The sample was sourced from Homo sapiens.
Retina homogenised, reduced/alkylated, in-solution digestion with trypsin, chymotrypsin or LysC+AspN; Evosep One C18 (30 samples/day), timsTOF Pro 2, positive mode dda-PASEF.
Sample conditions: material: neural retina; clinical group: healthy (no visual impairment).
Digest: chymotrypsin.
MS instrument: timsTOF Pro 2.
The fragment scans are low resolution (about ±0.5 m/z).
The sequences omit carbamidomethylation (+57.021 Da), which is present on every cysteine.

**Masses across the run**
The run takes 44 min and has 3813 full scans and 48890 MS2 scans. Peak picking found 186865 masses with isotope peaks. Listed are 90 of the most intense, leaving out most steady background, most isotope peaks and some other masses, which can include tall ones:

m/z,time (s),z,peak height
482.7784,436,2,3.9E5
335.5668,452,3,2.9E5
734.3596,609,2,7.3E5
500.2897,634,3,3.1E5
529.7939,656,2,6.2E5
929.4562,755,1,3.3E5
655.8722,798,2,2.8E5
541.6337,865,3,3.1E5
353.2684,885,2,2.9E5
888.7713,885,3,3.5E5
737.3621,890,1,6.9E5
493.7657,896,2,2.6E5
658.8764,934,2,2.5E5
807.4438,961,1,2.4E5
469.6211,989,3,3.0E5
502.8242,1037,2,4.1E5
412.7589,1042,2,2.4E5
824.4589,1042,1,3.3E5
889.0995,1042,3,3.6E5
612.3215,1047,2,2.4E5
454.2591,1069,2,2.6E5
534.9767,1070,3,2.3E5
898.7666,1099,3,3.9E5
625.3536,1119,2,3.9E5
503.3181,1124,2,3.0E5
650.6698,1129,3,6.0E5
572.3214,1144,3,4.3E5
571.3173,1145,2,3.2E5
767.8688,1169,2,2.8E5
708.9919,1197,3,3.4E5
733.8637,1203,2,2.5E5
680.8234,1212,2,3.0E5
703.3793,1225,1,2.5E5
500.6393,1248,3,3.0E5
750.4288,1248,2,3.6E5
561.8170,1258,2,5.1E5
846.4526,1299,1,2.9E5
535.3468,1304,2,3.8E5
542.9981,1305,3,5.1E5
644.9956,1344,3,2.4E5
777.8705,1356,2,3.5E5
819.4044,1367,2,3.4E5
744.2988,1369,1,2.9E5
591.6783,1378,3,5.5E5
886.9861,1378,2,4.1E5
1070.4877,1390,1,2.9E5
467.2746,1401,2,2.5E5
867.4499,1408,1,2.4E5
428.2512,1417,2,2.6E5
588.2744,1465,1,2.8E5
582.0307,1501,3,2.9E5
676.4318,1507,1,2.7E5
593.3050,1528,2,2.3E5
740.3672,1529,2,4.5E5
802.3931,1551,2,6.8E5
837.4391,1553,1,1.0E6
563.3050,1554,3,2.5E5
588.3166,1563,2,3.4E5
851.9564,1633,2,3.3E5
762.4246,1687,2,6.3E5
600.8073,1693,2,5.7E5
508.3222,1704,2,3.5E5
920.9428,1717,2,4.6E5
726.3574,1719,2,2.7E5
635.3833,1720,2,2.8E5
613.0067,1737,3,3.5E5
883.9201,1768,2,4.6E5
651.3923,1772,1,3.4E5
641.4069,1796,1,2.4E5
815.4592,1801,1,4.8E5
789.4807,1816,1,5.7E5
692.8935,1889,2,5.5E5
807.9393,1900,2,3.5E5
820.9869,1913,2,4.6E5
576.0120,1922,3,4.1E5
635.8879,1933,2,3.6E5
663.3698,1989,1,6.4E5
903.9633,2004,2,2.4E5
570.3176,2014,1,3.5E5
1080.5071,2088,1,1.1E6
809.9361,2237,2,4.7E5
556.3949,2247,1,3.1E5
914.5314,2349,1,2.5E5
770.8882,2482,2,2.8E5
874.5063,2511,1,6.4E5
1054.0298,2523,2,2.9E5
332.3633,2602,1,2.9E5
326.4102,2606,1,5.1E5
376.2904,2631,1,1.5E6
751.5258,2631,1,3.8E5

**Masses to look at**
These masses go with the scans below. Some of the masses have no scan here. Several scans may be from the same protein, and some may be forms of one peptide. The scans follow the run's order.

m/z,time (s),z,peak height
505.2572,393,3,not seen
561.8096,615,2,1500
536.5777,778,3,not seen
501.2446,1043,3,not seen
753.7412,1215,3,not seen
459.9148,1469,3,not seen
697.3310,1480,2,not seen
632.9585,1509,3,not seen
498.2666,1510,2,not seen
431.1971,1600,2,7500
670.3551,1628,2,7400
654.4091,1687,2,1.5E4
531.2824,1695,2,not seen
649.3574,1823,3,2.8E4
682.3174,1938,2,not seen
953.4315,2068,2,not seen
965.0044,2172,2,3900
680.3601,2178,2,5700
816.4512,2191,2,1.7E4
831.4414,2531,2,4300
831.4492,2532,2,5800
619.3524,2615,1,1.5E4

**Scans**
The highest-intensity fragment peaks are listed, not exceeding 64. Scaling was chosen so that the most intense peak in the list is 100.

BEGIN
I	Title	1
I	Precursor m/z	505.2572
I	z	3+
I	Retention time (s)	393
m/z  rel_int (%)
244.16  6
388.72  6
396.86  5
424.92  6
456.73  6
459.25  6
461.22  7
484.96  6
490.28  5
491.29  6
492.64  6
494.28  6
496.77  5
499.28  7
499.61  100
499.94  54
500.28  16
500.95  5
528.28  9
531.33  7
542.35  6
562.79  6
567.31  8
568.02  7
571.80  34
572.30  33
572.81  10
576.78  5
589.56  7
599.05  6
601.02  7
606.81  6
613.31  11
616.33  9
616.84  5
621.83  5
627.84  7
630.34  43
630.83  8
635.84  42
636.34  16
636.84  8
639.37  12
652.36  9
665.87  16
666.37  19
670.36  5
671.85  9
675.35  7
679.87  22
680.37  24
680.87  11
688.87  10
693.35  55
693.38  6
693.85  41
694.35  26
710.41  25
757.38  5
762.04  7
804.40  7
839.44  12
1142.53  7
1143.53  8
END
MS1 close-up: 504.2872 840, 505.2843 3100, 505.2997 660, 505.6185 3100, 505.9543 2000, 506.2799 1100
Ranked matches:
- KDKSSEEAVREVH (99%)
Peaks accounted for: 244.16 b2; 459.25 b4; 484.96 y8^2; 499.61 parent-18^3; 528.28 y9^2 or b5-18; 571.80 y10^2; 630.34 b11^2; 635.84 y11^2; 639.37 y5; 675.35 b6; 679.87 b12^2; 693.35 y12^2; 710.41 y6; 804.40 b7; 839.44 y7; 1142.53 y10

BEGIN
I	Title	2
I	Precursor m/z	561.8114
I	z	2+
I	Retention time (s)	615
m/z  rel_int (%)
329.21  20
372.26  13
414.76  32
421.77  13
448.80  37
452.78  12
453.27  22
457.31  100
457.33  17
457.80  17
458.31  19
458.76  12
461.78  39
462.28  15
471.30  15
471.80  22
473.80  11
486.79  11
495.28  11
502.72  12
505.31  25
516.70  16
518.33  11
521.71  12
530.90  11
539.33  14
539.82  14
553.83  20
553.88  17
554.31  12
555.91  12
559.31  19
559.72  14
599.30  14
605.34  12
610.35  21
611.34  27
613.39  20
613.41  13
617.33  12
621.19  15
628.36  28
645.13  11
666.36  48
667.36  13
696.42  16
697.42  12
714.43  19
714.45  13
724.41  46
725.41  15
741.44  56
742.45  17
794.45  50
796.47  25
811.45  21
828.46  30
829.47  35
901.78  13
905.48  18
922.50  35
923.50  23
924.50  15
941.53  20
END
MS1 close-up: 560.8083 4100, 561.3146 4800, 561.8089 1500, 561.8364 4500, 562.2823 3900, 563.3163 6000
Ranked matches:
- SIQKEKNIY (85%)
- EAKKKQDLY (10%)
Another sequence also explains some of the peaks.
Fragments explained for the first candidate: 329.21 b3; 414.76 b7^2; 457.31 b4; 461.78 y7^2; 518.33 y8^2; 666.36 y5; 667.36 y5 13C; 696.42 b6-18; 714.43 b6; 794.45 y6; 811.45 b7-17; 828.46 b7; 905.48 y7-17; 922.50 y7; 941.53 b8

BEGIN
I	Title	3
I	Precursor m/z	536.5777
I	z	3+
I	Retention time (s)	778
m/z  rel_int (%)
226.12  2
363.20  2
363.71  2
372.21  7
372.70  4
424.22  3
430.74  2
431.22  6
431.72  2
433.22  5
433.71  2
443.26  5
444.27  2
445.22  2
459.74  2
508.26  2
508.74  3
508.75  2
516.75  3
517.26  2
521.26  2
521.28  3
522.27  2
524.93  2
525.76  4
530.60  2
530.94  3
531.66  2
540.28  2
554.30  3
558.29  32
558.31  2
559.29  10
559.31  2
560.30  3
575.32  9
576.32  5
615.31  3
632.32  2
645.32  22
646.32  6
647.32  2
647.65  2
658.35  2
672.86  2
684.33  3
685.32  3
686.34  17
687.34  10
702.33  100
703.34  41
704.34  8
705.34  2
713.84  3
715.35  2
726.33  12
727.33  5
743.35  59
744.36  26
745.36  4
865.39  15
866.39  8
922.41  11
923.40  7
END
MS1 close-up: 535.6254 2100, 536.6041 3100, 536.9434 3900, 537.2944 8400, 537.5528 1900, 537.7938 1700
Ranked matches:
- SR[Dimethyl]GGGDQGYGSGRYY (80%)
Peaks accounted for: 372.21 b8^2; 433.22 y7^2; 443.26 b5; 554.30 b12^2; 558.29 y4 or b6; 645.32 y5; 646.32 y5 13C; 684.33 y6-18; 685.32 y6-17; 686.34 b7; 687.34 b7 13C; 702.33 y6; 703.34 y6 13C; 713.84 b14^2; 726.33 b8-17; 727.33 b8-17 13C; 743.35 b8; 744.36 b8 13C; 865.39 y7; 866.39 y7 13C; 922.41 y8; 923.40 y8 13C

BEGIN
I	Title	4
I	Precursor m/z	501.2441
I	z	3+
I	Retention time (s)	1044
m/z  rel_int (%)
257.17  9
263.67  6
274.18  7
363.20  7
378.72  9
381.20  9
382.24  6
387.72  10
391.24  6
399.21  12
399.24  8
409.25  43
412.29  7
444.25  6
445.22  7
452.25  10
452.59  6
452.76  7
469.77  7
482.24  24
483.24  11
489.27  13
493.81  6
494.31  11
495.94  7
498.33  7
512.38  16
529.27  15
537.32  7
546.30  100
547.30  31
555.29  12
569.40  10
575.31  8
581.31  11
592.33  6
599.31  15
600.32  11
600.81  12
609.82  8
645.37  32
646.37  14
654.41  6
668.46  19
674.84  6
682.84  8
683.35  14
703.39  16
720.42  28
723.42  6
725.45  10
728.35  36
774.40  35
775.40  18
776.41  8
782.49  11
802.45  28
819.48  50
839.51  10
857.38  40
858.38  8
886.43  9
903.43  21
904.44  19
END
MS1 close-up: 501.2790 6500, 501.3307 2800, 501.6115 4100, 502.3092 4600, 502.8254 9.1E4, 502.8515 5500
Ranked matches:
- HFNTVEEVHSRF (99%)
Peaks accounted for: 257.17 a2; 381.20 b3-18; 387.72 y6^2; 391.24 y3-18; 399.21 b3; 409.25 y3; 452.25 y7^2; 469.77 b8-18^2; 482.24 b4-18; 529.27 y4-17; 546.30 y4; 581.31 b5-18; 599.31 b5; 645.37 y5; 646.37 y5 13C; 682.84 y11^2; 728.35 b6; 774.40 y6; 775.40 y6 13C; 857.38 b7; 858.38 b7 13C; 886.43 y7-17; 903.43 y7

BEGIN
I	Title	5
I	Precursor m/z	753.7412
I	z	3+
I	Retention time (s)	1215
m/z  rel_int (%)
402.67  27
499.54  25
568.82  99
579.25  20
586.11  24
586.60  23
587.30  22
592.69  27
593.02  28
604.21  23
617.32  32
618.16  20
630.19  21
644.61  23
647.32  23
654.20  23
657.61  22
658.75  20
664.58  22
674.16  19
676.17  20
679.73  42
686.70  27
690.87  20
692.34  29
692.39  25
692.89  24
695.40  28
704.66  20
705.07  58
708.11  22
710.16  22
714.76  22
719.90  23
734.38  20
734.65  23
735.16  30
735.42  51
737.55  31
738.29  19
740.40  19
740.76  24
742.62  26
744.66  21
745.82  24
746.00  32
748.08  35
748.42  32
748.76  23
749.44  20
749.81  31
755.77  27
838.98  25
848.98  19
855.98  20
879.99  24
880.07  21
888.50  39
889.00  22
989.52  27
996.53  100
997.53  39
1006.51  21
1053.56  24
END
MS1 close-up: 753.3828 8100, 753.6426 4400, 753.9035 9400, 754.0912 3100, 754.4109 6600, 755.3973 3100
Ranked matches:
- GPISEVVVVKDRETQRSRGF (90%)
Peaks accounted for: 568.82 y9^2; 679.73 b18^3; 705.07 b13^2; 735.16 y19^3; 748.08 parent-18^3; 838.98 y14^2; 888.50 y15^2; 996.53 y17^2

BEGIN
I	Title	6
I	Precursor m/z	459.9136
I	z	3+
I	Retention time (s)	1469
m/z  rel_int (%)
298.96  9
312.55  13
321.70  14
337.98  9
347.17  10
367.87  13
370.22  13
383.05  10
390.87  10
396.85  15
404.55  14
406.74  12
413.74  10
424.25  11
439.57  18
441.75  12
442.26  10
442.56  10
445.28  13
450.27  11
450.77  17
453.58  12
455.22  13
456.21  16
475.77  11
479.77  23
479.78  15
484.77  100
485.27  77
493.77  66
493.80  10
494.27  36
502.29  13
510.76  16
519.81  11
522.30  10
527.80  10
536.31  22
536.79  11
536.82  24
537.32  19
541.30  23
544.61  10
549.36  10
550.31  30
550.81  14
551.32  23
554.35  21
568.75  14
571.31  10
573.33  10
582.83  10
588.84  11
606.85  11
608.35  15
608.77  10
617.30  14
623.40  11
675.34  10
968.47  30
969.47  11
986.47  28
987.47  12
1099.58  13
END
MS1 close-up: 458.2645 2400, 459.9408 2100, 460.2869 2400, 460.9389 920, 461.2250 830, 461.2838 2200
Ranked matches:
- FIRHNSSGSILF (99%)
Peaks accounted for: 450.27 b8^2; 484.77 b9-18^2; 493.77 b9^2; 536.31 y5; 550.31 b10^2; 554.35 b4; 606.85 b11^2 or y11-18^2; 623.40 y6; 968.47 b9-18; 969.47 b9-18 13C; 986.47 b9; 987.47 b9 13C; 1099.58 b10

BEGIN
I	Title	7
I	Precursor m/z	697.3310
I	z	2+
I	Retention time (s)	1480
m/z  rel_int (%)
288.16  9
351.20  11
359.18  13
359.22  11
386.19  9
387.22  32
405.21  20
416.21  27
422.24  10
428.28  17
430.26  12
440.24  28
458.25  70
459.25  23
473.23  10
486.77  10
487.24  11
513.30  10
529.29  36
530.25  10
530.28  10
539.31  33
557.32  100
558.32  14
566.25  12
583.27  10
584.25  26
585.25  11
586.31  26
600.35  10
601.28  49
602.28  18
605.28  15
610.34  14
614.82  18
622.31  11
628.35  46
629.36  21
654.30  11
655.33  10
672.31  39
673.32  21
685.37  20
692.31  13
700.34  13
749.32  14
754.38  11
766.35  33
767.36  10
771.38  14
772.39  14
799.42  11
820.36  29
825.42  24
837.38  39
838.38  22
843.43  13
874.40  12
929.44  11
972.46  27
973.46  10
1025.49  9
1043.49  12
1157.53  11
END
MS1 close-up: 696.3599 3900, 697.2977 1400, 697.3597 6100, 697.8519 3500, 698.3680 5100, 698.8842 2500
Ranked matches:
- VAESAVAGSAEANAF (99%)
Peaks accounted for: 351.20 y3; 359.18 a4; 387.22 b4; 405.21 y4-17; 422.24 y4; 430.26 a5; 440.24 b5-18; 458.25 b5; 459.25 b5 13C; 529.29 a6; 539.31 b6-18; 557.32 b6; 558.32 b6 13C; 600.35 a7; 605.28 y6-17; 610.34 b7-18; 622.31 y6; 628.35 b7; 629.36 b7 13C; 685.37 b8; 692.31 y7-17; 749.32 y8-17; 754.38 b9-18; 766.35 y8; 767.36 y8 13C; 772.39 b9; 820.36 y9-17; 825.42 b10-18; 837.38 y9; 838.38 y9 13C; 843.43 b10; 972.46 b11; 973.46 b11 13C; 1025.49 b12-18; 1043.49 b12; 1157.53 b13

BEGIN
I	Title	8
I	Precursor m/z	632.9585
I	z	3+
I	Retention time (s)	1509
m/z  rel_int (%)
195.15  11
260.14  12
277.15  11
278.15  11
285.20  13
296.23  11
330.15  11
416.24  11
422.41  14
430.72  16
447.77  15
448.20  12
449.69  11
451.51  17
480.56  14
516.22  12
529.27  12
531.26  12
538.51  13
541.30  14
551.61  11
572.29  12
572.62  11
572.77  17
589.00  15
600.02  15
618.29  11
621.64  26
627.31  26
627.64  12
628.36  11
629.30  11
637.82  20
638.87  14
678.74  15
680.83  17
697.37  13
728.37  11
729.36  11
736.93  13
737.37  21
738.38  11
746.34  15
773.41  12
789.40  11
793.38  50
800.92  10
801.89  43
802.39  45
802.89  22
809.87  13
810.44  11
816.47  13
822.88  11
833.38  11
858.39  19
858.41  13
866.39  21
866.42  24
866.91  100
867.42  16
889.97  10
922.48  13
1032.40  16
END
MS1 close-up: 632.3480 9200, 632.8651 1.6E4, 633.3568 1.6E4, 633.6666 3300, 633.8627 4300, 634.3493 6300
Ranked matches:
- RQMDTNNDGKLSLEEF (99%)
Peaks accounted for: 277.15 y2-18; 285.20 b2; 416.24 b3; 430.72 b7^2; 531.26 b4; 627.31 parent-18^3; 680.83 b12^2; 728.37 b6-18 or b13-18^2; 737.37 y6 or b13^2; 746.34 b6; 801.89 b14^2; 866.42 b15^2; 922.48 y8; 1032.40 b9

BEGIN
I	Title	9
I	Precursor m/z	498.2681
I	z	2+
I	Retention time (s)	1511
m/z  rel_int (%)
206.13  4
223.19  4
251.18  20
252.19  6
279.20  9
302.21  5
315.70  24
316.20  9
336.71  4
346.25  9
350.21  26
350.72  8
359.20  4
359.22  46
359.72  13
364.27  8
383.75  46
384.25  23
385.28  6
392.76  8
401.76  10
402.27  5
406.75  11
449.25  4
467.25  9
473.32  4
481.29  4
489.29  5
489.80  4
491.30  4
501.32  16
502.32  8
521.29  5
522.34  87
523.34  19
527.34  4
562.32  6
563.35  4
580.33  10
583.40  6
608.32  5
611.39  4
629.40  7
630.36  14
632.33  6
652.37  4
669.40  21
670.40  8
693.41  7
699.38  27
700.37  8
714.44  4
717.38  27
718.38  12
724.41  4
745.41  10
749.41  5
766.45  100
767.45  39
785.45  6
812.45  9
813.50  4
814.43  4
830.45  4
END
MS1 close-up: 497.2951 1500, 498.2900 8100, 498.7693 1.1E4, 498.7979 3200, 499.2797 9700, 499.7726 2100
Ranked matches:
- HLLHESLF (99%)
Peaks accounted for: 223.19 a2; 251.18 b2; 279.20 y2; 315.70 b5^2; 346.25 b3-18; 359.22 b6^2; 364.27 b3; 473.32 a4; 489.29 parent-18^2; 501.32 b4; 630.36 b5; 632.33 y5; 699.38 b6-18; 700.37 b6-18 13C; 717.38 b6; 718.38 b6 13C; 745.41 y6; 812.45 b7-18; 813.50 b7-18 13C; 830.45 b7

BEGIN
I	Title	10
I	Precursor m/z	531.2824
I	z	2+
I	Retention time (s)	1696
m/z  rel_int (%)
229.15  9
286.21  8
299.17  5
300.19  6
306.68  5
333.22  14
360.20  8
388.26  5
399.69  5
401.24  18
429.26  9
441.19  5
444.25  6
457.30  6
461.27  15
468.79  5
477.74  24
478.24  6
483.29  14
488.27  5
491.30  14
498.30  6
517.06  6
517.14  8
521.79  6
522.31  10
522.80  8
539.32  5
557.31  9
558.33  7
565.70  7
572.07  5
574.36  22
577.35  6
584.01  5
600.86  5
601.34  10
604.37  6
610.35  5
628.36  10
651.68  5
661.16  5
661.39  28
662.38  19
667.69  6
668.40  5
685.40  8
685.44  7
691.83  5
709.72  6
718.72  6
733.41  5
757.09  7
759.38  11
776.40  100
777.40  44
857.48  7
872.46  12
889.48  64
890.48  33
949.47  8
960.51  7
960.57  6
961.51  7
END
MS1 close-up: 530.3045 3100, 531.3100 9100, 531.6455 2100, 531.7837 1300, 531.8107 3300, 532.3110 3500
Ranked matches:
- TALDSLQKW (98%)
Peaks accounted for: 286.21 b3; 333.22 y2; 401.24 b4; 429.26 b8^2; 444.25 y3-17; 461.27 y3; 488.27 b5; 522.31 parent-18^2; 557.31 y4-17; 574.36 y4; 601.34 b6; 661.39 y5; 759.38 y6-17; 776.40 y6; 777.40 y6 13C; 857.48 b8; 872.46 y7-17; 889.48 y7; 890.48 y7 13C; 960.51 y8

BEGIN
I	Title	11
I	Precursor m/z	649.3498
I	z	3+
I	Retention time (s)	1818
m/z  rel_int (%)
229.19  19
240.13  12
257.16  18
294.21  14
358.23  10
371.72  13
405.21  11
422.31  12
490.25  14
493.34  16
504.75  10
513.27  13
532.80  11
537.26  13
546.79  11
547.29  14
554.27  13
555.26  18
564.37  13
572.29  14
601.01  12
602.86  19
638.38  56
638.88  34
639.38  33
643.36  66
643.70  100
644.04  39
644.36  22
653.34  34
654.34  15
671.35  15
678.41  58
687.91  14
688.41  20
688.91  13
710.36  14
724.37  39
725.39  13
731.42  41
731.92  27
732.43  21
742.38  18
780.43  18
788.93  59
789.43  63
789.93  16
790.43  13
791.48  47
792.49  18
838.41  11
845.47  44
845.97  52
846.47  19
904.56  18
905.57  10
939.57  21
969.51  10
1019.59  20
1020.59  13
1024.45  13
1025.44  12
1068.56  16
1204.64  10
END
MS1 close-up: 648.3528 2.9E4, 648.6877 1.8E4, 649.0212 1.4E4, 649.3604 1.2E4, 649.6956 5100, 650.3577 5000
Ranked matches:
- QQIDSVANADIINAAKKF (99%)
Peaks accounted for: 229.19 a2; 240.13 b2-17; 257.16 b2; 294.21 y2; 405.21 y3-17; 422.31 y3; 493.34 y4; 547.29 y5-17; 554.27 b5-18; 555.26 b5-17; 564.37 y5; 572.29 b5; 602.86 y11^2; 638.38 y12^2; 643.70 parent-18^3; 653.34 b6-18; 671.35 b6; 678.41 y6; 687.91 y13^2; 724.37 b7-18; 731.42 y14^2; 742.38 b7; 788.93 y15^2; 791.48 y7; 792.49 y7 13C; 838.41 b8-18; 845.47 y16^2; 904.56 y8; 905.57 y8 13C; 1019.59 y9; 1020.59 y9 13C; 1024.45 b10-18; 1204.64 y11

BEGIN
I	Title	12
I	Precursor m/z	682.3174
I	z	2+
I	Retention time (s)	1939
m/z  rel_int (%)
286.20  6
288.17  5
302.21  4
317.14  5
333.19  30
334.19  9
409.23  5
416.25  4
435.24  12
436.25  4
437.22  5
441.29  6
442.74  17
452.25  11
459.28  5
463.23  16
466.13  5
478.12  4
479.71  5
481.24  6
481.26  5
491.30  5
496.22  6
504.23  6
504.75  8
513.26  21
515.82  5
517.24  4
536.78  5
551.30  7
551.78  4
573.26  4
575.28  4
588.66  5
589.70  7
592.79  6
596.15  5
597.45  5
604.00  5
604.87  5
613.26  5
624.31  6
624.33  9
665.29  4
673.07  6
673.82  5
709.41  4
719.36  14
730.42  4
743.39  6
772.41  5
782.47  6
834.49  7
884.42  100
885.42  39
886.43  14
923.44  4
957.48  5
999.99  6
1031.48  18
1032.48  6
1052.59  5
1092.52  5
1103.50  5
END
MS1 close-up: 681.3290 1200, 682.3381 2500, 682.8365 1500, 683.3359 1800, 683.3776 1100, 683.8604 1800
Ranked matches:
- ANFFPYGDASKF (90%)
Peaks accounted for: 333.19 b3; 435.24 y4-17; 436.25 y4-17 13C; 442.74 y8^2; 452.25 y4; 463.23 b4-17; 624.33 y6; 884.42 y8; 885.42 y8 13C; 1031.48 y9; 1032.48 y9 13C

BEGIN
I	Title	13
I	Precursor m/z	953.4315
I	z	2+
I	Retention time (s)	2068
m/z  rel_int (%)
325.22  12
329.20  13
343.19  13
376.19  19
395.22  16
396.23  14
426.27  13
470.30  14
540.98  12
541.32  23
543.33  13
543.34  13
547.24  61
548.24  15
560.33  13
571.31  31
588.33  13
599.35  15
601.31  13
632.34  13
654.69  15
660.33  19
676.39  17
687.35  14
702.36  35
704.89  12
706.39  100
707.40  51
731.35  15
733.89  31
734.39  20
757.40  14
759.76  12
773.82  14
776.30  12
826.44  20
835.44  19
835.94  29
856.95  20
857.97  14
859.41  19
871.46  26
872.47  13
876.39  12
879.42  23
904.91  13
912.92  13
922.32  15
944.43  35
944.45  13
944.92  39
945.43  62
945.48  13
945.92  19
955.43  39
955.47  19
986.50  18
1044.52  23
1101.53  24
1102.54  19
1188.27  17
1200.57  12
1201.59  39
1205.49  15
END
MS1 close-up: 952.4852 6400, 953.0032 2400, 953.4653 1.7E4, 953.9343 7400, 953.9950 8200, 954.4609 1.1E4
Ranked matches:
- VGGLNFNTDEQALEDHF (90%)
Peaks accounted for: 547.24 y4; 548.24 y4 13C; 560.33 a6; 571.31 b6-17; 588.33 b6; 660.33 y5; 702.36 b7; 731.35 y6; 859.41 y7; 944.92 parent-18^2

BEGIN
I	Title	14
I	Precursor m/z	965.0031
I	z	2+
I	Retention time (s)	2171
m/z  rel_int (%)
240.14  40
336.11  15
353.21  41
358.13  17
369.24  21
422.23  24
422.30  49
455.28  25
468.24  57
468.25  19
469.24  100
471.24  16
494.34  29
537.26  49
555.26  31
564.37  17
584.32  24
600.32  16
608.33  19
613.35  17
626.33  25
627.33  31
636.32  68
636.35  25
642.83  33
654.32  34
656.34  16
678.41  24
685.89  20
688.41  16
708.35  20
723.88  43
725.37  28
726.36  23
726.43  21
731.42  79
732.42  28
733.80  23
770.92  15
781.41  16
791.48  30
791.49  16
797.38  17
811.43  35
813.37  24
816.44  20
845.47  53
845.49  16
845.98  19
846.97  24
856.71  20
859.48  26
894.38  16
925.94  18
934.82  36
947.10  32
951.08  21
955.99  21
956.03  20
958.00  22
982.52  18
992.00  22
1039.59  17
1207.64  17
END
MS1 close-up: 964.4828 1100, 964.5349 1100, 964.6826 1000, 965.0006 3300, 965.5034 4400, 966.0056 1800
Relative to scan 11, this peptide measures about 17.04 Da lighter. Recurring here: that scan's y3, y5, y6, y7, y14^2 and y16^2. Shifted by that mass: that scan's b2 to 240.14, b5 to 555.26, b6 to 654.32, b7 to 725.37.
Ranked matches:
- [Gln->pyro-Glu]-QQIDSVANADIINAAKKF (99%)
Peaks accounted for: 240.14 b2; 336.11 b3-17; 353.21 b3; 422.30 y3; 468.24 b4; 537.26 b5-18; 555.26 b5; 564.37 y5; 626.33 a6; 636.32 b6-18; 654.32 b6; 678.41 y6; 708.35 b7-17; 725.37 b7; 731.42 y14^2; 791.48 y7; 811.43 a8; 845.47 y16^2; 955.99 parent-18^2

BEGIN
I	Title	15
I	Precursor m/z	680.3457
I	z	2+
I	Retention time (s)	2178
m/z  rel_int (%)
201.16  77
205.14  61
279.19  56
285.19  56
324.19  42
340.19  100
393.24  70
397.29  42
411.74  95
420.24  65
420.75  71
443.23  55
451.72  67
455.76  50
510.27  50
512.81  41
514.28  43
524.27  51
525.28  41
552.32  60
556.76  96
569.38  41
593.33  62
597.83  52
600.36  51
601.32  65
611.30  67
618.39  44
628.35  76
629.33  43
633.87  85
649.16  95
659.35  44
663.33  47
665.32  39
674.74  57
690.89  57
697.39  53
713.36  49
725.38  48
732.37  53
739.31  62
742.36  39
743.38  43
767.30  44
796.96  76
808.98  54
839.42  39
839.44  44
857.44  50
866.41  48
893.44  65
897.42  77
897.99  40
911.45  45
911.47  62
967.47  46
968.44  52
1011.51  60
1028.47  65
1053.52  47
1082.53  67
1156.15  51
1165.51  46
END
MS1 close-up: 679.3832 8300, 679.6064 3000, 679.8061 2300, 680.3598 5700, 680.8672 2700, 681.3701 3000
Ranked matches:
- LALSENNPAGNIF (90%)
Peaks accounted for: 279.19 y2; 393.24 y3; 514.28 b5; 618.39 y6; 628.35 b6; 732.37 y7; 742.36 b7; 839.44 b8; 967.47 b10

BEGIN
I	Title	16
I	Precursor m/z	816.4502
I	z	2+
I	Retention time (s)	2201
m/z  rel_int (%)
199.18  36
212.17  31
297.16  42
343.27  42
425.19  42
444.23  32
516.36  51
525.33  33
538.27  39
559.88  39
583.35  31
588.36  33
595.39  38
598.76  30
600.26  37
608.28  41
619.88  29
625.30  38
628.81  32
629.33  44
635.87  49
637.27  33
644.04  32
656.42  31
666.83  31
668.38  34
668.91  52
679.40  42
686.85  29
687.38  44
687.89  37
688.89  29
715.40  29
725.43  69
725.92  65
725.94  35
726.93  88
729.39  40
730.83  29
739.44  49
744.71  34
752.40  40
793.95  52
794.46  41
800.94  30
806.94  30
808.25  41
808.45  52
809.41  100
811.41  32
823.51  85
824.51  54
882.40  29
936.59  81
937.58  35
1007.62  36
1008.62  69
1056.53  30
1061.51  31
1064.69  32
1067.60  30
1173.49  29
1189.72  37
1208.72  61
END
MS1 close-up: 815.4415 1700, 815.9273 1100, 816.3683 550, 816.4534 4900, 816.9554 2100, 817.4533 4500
Ranked matches:
- TKLPNGLVIASLENY (99%)
Peaks accounted for: 212.17 b2-18; 343.27 b3; 425.19 y3; 538.27 y4; 625.30 y5; 809.41 y7; 823.51 b8; 824.51 b8 13C; 936.59 b9; 937.58 b9 13C; 1007.62 b10; 1189.72 b12-18

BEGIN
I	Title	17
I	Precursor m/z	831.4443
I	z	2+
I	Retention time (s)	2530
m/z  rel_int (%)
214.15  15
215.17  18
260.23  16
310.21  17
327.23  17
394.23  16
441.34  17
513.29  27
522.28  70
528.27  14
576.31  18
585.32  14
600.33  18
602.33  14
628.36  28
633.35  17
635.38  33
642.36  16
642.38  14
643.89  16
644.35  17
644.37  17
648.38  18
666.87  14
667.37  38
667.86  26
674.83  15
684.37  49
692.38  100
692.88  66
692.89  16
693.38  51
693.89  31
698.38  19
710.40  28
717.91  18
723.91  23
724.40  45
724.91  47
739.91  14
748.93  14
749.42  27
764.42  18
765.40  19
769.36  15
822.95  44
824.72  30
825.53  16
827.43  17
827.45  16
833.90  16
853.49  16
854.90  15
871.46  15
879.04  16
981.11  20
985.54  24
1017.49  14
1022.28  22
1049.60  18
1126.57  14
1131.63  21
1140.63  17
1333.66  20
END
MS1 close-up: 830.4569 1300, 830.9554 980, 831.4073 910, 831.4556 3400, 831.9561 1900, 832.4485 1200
Ranked matches:
- TLNSDLARLGVQDLF (99%)
Peaks accounted for: 215.17 b2; 394.23 y3; 513.29 b5-18; 522.28 y4; 644.35 b6; 667.37 y12^2; 692.38 b13^2; 698.38 b7-17; 724.40 y13^2; 853.49 b8-18; 871.46 b8; 1131.63 y10; 1140.63 b11; 1333.66 y12

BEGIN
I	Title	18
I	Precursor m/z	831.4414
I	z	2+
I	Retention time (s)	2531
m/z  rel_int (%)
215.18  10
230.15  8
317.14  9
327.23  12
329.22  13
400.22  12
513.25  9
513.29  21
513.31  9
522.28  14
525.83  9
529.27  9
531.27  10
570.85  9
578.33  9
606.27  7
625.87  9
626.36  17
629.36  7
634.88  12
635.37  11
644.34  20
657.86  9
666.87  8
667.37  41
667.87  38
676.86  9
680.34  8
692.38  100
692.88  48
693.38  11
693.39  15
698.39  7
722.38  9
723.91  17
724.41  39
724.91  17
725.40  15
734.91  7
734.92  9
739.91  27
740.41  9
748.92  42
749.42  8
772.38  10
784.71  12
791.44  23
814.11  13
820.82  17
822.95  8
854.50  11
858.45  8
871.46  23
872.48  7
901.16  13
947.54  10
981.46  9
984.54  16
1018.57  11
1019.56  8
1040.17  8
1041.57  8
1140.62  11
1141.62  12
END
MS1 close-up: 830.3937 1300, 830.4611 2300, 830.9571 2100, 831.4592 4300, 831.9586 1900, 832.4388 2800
Same precursor as scan 17 and at about the same time. The peaks in common include scan 17's b2, b6, b8, b11, b13^2, y4, y12^2 and y13^2.
Ranked matches:
- TLNSDLARLGVQDLF (99%)
Peaks accounted for: 215.18 b2; 329.22 b3; 513.29 b5-18; 522.28 y4; 531.27 b5; 626.36 b6-18; 644.34 b6; 667.37 y12^2; 692.38 b13^2; 698.39 b7-17; 724.41 y13^2; 748.92 b14^2; 791.44 y7; 854.50 b8-17; 871.46 b8; 872.48 b8 13C; 947.54 y8; 984.54 b9; 1018.57 y9; 1019.56 y9 13C; 1041.57 b10; 1140.62 b11

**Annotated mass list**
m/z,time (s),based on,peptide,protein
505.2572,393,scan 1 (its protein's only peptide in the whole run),KDKSSEEAVREVH,TPPP (rests on one peptide)
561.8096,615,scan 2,SIQKEKNIY,NAPG
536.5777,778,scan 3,SR[Dimethyl]GGGDQGYGSGRYY (uncertain),"RBM3, if the peptide is right"
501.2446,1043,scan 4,HFNTVEEVHSRF,SERPINB1
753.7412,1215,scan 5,GPISEVVVVKDRETQRSRGF,RBM3
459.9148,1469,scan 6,FIRHNSSGSILF,SERPINB1
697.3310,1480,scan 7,VAESAVAGSAEANAF,UQCRC2
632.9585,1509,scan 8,RQMDTNNDGKLSLEEF,HPCA (or a close relative)
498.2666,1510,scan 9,HLLHESLF,RBBP4 (or a close relative)
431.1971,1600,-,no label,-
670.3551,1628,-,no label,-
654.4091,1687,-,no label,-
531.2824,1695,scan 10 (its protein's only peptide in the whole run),TALDSLQKW,DYNC1LI1 (rests on one peptide)
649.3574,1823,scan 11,QQIDSVANADIINAAKKF,UQCRC2
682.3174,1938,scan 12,ANFFPYGDASKF,HPCA (or a close relative)
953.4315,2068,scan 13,VGGLNFNTDEQALEDHF,RBM3
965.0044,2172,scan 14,[Gln->pyro-Glu]-QQIDSVANADIINAAKKF,UQCRC2
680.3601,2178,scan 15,LALSENNPAGNIF,SERPINB1
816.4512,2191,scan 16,TKLPNGLVIASLENY,UQCRC2
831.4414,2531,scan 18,TLNSDLARLGVQDLF,SERPINB1
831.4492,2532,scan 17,TLNSDLARLGVQDLF,SERPINB1
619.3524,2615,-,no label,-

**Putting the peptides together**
- Scans 4, 6, 15, 17 and 18: 4 peptides of Leukocyte elastase inhibitor (SERPINB1, P30740). These scans cover residues 17-29, 59-70, 283-297 and 361-372 of its 379 residues.
- Scans 5 and 13: 2 peptides of RNA-binding protein 3 (RBM3, P98179). These scans cover residues 10-26 and 30-49 of its 157 residues. Scan 3 may belong here too.
- Scans 7, 11, 14 and 16: 3 peptides of Cytochrome b-c1 complex subunit 2, mitochondrial (UQCRC2, P22695). These scans cover residues 41-55, 272-286 and 414-431 of its 453 residues.
- Scans 8 and 12: 2 peptides of Neuron-specific calcium-binding protein hippocalcin (HPCA, P84074). These scans cover residues 53-64 and 154-169 of its 193 residues. Each could also come from a close relative.